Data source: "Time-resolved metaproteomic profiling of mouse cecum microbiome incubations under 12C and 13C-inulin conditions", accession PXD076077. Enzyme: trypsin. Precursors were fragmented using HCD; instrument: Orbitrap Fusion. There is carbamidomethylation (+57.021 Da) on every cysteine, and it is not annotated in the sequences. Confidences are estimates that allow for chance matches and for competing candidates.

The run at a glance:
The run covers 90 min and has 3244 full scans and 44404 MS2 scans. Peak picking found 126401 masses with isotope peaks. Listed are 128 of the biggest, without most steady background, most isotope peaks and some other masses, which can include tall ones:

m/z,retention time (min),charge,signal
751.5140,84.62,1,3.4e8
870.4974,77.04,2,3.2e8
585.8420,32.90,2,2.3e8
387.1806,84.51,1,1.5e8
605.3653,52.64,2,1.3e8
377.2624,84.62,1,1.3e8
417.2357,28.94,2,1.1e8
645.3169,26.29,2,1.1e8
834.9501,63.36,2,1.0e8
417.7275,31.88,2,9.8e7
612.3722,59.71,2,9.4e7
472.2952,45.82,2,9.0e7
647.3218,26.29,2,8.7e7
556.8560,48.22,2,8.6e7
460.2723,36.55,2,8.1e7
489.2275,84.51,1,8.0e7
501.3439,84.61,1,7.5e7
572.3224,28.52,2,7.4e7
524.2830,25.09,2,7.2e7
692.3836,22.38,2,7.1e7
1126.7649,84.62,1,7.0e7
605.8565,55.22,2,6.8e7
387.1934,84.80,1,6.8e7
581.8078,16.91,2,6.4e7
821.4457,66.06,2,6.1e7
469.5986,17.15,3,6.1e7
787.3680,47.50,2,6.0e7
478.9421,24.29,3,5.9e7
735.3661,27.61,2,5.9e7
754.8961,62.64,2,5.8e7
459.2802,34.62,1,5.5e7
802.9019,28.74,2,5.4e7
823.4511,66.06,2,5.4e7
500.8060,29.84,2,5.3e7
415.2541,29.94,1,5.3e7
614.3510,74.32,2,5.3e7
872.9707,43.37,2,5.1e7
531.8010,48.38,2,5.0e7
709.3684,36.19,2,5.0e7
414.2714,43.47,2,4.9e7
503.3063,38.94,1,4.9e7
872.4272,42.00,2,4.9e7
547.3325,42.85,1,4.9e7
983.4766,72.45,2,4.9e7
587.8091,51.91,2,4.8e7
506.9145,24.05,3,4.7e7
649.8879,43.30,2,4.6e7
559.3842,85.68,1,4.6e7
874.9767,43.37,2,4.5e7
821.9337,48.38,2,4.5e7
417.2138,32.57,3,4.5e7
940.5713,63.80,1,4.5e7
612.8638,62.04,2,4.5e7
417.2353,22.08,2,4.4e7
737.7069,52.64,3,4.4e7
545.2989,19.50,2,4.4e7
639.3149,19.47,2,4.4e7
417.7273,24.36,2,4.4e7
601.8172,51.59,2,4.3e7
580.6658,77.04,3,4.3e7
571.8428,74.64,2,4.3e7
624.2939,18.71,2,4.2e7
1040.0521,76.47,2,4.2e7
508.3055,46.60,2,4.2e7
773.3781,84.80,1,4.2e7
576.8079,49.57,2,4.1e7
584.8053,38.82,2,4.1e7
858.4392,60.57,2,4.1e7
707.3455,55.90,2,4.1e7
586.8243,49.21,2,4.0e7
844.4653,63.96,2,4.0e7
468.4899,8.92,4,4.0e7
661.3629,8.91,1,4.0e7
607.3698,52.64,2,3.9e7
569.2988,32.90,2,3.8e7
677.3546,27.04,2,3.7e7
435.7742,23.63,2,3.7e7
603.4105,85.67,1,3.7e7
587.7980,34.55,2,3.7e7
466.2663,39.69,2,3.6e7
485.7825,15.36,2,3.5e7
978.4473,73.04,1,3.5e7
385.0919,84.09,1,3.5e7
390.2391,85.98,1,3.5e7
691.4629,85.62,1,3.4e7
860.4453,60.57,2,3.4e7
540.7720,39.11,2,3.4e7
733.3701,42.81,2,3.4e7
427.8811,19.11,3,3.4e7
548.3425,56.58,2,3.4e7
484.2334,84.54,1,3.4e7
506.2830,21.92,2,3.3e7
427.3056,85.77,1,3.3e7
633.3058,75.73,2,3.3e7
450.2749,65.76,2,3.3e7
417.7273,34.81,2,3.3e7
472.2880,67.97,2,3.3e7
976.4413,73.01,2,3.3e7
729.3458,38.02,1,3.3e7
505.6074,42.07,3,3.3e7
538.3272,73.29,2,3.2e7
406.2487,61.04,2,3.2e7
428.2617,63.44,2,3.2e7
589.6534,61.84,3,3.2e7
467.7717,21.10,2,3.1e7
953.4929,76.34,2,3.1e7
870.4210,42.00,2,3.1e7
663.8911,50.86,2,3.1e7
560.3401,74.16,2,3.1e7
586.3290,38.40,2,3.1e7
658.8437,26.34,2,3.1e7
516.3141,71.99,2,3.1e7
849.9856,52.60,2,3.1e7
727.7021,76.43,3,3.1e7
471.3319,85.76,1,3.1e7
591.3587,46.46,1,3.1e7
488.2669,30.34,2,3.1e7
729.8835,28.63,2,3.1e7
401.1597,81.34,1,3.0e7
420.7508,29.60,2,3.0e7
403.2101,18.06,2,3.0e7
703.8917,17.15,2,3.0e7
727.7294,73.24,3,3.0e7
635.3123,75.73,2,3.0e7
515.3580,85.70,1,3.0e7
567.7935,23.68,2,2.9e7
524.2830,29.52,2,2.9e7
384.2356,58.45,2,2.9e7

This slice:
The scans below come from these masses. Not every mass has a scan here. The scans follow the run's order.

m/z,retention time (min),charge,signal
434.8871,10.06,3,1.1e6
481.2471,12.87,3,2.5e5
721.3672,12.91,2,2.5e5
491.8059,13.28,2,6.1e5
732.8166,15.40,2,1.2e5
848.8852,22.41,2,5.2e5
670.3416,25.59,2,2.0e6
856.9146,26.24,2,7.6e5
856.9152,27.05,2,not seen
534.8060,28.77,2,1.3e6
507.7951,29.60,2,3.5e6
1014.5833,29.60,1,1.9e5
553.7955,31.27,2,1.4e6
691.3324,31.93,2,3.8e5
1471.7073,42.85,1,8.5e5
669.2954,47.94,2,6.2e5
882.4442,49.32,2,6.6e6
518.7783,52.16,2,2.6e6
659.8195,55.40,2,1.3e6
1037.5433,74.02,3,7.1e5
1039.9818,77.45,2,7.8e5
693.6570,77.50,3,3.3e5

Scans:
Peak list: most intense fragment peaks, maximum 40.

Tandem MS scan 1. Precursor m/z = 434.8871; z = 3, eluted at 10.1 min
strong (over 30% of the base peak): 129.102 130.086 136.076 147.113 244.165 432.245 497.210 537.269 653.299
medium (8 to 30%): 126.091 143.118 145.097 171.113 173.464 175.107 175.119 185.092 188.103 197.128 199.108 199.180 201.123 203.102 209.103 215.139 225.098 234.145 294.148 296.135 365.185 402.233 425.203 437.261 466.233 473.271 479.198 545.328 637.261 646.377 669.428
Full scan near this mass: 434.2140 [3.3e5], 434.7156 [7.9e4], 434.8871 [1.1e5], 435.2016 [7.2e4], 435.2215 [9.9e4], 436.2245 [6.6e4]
Candidate peptides:
1. SHASNVGIATAM(+15.99)K	confident
Ions assigned: 129.10 -> y1-H2O+; 130.09 -> y1-NH3+; 147.11 -> y1+; 225.10 -> b2+; 294.15 -> y2+; 296.14 -> b3+; 365.19 -> y3+; 402.23 -> y4-CH4SO+; 466.23 -> y4+; 473.27 -> y5-CH4SO+; 479.20 -> b5-H2O+; 497.21 -> b5+; 537.27 -> y5+; 653.30 -> b7+

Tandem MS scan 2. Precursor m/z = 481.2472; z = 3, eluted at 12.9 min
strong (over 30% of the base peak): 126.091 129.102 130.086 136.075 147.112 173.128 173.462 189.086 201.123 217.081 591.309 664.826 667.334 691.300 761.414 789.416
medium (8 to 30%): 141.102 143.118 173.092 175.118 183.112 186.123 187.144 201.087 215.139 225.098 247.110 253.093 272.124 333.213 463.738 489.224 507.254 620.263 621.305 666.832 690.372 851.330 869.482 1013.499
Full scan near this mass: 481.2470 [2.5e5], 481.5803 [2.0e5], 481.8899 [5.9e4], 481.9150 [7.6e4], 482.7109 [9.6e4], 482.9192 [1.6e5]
Candidate peptides:
1. ISEVSHNVQDSVK	confident
Ions assigned: 129.10 -> y1-H2O+; 130.09 -> y1-NH3+; 147.11 -> y1+; 173.13 -> a2+; 183.11 -> b2-H2O+; 201.12 -> b2+; 333.21 -> y3+; 463.74 -> y8++; 507.25 -> y9++; 621.31 -> y11++; 664.83 -> y12++; 789.42 -> y7+; 1013.50 -> y9+

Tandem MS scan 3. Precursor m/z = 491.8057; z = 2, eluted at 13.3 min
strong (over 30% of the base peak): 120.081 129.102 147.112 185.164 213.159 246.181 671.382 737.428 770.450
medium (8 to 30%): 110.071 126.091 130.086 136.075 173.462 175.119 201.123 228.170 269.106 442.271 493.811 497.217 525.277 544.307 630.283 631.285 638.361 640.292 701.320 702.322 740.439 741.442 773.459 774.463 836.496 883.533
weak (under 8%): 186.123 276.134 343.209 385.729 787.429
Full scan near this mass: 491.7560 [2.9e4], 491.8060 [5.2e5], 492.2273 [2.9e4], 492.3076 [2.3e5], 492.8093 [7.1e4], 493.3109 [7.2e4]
Candidate peptides:
1. VLVGRPDVK	fairly confident
Ions assigned: 129.10 -> y1-H2O+; 130.09 -> y1-NH3+; 147.11 -> y1+; 185.16 -> a2+; 213.16 -> b2+; 228.17 -> y2-H2O+; 246.18 -> y2+; 385.73 -> y7++; 442.27 -> y8++; 671.38 -> y6+; 737.43 -> b7+; 770.45 -> y7+; 836.50 -> b8+; 883.53 -> y8+

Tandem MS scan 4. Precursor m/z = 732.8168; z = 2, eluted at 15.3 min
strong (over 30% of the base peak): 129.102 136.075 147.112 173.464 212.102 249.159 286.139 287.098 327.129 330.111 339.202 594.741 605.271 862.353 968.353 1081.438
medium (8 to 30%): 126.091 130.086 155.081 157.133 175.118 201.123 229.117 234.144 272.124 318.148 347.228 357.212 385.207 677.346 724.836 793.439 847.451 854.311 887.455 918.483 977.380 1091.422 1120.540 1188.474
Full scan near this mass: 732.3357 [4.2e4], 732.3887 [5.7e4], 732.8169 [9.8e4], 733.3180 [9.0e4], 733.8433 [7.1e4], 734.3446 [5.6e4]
Candidate peptides:
1. IYPNDPCPCGSGK	confident
Ions assigned: 129.10 -> y1-H2O+; 130.09 -> y1-NH3+; 136.08 -> Y immonium; 147.11 -> y1+; 249.16 -> a2+; 327.13 -> int PND; 594.74 -> y11++; 605.27 -> y6+; 862.35 -> y8+; 977.38 -> y9+; 1091.42 -> y10+; 1188.47 -> y11+

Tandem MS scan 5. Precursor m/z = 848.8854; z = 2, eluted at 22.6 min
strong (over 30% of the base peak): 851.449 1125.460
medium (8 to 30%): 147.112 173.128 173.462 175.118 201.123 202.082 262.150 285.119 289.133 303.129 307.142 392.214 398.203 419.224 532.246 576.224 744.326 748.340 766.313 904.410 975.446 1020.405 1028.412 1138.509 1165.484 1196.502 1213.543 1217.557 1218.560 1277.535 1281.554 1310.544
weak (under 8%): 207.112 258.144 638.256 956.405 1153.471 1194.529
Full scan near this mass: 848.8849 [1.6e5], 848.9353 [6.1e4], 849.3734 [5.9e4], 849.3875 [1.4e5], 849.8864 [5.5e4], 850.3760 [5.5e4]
Candidate peptides: no reliable match

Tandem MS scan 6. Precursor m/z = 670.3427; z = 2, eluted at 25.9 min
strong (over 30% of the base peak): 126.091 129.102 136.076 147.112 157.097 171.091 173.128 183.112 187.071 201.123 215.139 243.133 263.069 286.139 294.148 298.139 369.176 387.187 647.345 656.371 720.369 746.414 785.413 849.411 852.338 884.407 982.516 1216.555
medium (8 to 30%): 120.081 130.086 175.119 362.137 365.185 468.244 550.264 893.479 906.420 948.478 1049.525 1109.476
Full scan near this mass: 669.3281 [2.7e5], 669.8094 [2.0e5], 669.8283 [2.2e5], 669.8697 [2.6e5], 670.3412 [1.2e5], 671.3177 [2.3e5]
Candidate peptides: no peptide assigned

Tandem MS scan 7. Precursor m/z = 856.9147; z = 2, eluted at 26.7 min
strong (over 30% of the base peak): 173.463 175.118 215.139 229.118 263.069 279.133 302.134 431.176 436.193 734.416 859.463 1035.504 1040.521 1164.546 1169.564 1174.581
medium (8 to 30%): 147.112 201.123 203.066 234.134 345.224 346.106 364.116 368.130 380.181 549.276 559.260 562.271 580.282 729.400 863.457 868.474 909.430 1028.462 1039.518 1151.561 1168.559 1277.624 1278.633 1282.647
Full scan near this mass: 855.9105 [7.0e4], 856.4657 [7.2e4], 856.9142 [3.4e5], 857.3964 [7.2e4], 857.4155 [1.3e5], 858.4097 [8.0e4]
Candidate peptides:
1. VESDLKGPEVDIEGPE	tentative
Ions assigned: 201.12 -> a2+; 229.12 -> b2+; 302.13 -> y3+; 431.18 -> b4+; 1151.56 -> b11-H2O+; 1169.56 -> b11+; 1282.65 -> b12+

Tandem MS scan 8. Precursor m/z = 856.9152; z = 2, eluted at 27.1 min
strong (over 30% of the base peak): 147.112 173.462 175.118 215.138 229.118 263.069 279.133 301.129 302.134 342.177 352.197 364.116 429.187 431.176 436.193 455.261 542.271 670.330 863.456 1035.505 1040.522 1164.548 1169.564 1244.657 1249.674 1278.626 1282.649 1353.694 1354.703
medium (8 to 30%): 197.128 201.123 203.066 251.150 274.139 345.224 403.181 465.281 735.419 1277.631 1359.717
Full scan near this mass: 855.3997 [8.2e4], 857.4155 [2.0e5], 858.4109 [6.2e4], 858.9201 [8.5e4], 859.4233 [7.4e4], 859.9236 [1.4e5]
Candidate peptides:
1. VESDLKGPEVDIEGPE	tentative
Ions assigned: 201.12 -> a2+; 229.12 -> b2+; 302.13 -> y3+; 403.18 -> a4+; 431.18 -> b4+; 1169.56 -> b11+; 1282.65 -> b12+

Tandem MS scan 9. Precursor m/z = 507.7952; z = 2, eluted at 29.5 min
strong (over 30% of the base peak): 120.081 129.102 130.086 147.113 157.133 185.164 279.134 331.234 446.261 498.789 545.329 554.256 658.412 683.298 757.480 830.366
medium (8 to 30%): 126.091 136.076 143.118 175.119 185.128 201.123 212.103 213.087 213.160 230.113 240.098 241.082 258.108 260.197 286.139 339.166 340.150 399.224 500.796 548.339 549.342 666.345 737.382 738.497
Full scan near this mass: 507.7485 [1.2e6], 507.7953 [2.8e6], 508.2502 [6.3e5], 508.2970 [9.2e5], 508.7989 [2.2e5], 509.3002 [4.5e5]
Candidate peptides:
1. QEVIVDAIK	confident
Ions assigned: 129.10 -> y1-H2O+; 130.09 -> y1-NH3+; 147.11 -> y1+; 157.13 -> int AI-CO; 185.13 -> int AI; 185.16 -> int VI-CO; 213.16 -> int VI; 230.11 -> a2+; 240.10 -> b2-H2O+; 241.08 -> b2-NH3+; 258.11 -> b2+; 260.20 -> y2+; 286.14 -> int VDA; 331.23 -> y3+; 339.17 -> b3-H2O+; 340.15 -> b3-NH3+; 399.22 -> int IVDA; 446.26 -> y4+; 498.79 -> precursor-H2O++; 545.33 -> y5+; 658.41 -> y6+; 666.35 -> b6-H2O+; 737.38 -> b7-H2O+; 757.48 -> y7+

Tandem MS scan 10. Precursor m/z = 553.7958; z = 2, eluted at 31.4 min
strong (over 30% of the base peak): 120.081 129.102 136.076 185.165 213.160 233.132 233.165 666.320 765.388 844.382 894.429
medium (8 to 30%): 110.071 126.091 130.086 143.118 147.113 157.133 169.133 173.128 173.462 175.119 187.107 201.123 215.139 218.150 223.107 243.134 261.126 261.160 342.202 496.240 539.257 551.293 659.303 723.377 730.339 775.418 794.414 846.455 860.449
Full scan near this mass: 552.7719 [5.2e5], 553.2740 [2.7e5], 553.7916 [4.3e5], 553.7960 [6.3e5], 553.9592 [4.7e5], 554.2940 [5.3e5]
Candidate peptides:
1. VLEVDGVGYR	confident
Ions assigned: 136.08 -> Y immonium; 175.12 -> y1+; 185.17 -> a2+; 213.16 -> b2+; 342.20 -> b3+; 551.29 -> y5+; 666.32 -> y6+; 765.39 -> y7+; 894.43 -> y8+

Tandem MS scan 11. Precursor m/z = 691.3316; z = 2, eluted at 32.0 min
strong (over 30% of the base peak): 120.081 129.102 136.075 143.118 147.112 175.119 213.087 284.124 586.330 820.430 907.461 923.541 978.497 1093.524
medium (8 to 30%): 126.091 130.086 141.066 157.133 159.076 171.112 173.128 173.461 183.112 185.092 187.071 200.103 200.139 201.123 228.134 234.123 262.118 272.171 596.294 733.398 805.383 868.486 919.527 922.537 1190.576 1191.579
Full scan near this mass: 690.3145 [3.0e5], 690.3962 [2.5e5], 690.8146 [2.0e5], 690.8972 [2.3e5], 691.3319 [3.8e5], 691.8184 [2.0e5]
Candidate peptides: unidentified

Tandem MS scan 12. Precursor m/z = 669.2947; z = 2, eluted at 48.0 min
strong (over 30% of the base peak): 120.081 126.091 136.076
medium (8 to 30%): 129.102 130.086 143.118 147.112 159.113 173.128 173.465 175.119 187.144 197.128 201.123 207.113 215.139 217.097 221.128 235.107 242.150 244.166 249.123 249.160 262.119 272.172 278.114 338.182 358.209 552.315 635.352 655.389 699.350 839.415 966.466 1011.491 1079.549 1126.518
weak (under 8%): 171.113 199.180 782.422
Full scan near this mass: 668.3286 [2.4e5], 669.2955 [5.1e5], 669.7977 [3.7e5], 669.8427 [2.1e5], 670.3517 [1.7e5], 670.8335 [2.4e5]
Candidate peptides:
1. FDDNFM(+15.99)TLYR	fairly confident
Ions assigned: 120.08 -> F immonium; 136.08 -> Y immonium; 175.12 -> y1+; 235.11 -> a2+; 338.18 -> y2+; 552.32 -> y4+; 635.35 -> y5-CH4SO+; 699.35 -> y5+; 782.42 -> y6-CH4SO+; 1011.49 -> y8-CH4SO+; 1126.52 -> y9-CH4SO+

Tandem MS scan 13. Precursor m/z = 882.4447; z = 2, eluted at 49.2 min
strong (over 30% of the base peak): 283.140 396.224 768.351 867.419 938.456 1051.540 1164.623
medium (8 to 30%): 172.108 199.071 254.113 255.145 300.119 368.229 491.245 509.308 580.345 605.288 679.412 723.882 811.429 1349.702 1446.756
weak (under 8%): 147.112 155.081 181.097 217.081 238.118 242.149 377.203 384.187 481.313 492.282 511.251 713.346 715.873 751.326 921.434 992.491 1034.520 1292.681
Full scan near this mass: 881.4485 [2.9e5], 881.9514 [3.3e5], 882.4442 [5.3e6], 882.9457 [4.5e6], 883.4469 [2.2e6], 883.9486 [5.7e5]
Candidate peptides:
1. DTTPAQVIAVYNNTEK	tentative
2. DTTPAQIVAVYNNTEK	doubtful
The order of two neighbouring residues is in doubt.
Ions assigned (top candidate): 147.11 -> y1+; 199.07 -> b2-H2O+; 217.08 -> b2+; 300.12 -> b3-H2O+; 377.20 -> y3+; 396.22 -> int PAQV; 491.25 -> y4+; 509.31 -> int PAQVI; 580.35 -> int PAQVIA; 605.29 -> y5+; 713.35 -> b7+; 723.88 -> y13++; 751.33 -> y6-NH3+; 768.35 -> y6+; 867.42 -> y7+; 921.43 -> y8-NH3+; 938.46 -> y8+; 1034.52 -> y9-NH3+; 1051.54 -> y9+; 1349.70 -> y12+; 1446.76 -> y13+

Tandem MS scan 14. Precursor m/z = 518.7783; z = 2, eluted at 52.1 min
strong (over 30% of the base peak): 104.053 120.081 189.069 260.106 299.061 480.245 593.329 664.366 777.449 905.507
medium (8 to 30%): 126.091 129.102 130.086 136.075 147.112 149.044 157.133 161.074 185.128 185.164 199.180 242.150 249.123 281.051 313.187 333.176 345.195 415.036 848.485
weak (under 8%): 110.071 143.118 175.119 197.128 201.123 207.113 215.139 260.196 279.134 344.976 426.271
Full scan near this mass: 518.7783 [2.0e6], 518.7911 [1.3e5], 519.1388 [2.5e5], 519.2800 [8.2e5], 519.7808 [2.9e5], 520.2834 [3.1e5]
Candidate peptides:
1. MGALALFGEK	confident
Ions assigned: 104.05 -> M immonium; 120.08 -> F immonium; 129.10 -> y1-H2O+; 130.09 -> y1-NH3+; 147.11 -> y1+; 157.13 -> int AL-CO; 161.07 -> a2+; 185.13 -> int AL; 189.07 -> b2+; 242.15 -> int GAL; 260.11 -> b3+; 313.19 -> int GALA; 333.18 -> y3+; 480.25 -> y4+; 593.33 -> y5+; 664.37 -> y6+; 777.45 -> y7+; 848.49 -> y8+; 905.51 -> y9+

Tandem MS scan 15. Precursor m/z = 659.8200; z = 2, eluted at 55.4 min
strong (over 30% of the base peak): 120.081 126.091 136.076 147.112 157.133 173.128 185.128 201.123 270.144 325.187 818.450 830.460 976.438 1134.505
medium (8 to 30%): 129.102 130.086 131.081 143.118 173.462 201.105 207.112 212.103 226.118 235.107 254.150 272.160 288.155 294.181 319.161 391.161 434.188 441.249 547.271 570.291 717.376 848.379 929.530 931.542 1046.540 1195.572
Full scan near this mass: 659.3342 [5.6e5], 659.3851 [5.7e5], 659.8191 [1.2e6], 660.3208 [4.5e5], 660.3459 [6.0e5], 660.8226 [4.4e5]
Candidate peptides:
1. ALSAGAYDEFFK	confident
Ions assigned: 120.08 -> F immonium; 129.10 -> y1-H2O+; 130.09 -> y1-NH3+; 136.08 -> Y immonium; 147.11 -> y1+; 157.13 -> a2+; 173.13 -> int LS-CO; 185.13 -> b2+; 201.12 -> int LS; 207.11 -> int AY-CO; 235.11 -> int AY; 254.15 -> b3-H2O+; 272.16 -> b3+; 294.18 -> y2+; 325.19 -> b4-H2O+; 441.25 -> y3+; 570.29 -> y4+; 848.38 -> y6+; 976.44 -> y8+; 1134.51 -> y10+

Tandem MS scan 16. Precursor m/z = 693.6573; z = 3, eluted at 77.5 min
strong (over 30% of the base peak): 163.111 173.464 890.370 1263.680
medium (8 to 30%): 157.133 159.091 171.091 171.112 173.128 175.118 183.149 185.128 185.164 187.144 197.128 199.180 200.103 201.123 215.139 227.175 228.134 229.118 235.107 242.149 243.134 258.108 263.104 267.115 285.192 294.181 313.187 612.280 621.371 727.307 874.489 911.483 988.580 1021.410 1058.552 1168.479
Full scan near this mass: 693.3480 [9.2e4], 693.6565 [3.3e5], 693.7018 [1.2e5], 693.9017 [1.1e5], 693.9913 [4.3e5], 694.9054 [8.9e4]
Candidate peptides:
1. AGALVEIEQFMYDGCTFK	fairly confident
Ions assigned: 200.10 -> b3+; 242.15 -> int GAL; 285.19 -> a4+; 294.18 -> y2+; 313.19 -> b4+; 612.28 -> y5+; 727.31 -> y6+; 890.37 -> y7+; 911.48 -> b9+; 1021.41 -> y8+; 1058.55 -> b10+; 1168.48 -> y9+

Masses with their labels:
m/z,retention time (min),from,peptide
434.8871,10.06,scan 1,SHASNVGIATAM(+15.99)K
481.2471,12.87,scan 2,ISEVSHNVQDSVK
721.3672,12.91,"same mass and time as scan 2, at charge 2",ISEVSHNVQDSVK
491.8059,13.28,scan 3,VLVGRPDVK
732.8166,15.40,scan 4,IYPNDPCPCGSGK
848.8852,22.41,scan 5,not assigned
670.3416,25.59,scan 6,not assigned
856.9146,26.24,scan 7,VESDLKGPEVDIEGPE (uncertain)
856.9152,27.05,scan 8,VESDLKGPEVDIEGPE (uncertain)
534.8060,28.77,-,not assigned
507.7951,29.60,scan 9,QEVIVDAIK
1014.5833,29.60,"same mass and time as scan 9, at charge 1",QEVIVDAIK
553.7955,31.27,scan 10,VLEVDGVGYR
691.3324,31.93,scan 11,not assigned
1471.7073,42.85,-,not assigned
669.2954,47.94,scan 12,FDDNFM(+15.99)TLYR
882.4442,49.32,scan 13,DTTPAQVIAVYNNTEK (only a guess)
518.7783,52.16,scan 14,MGALALFGEK
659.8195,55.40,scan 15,ALSAGAYDEFFK
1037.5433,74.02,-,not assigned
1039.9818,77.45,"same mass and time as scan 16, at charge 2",AGALVEIEQFMYDGCTFK
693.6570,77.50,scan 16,AGALVEIEQFMYDGCTFK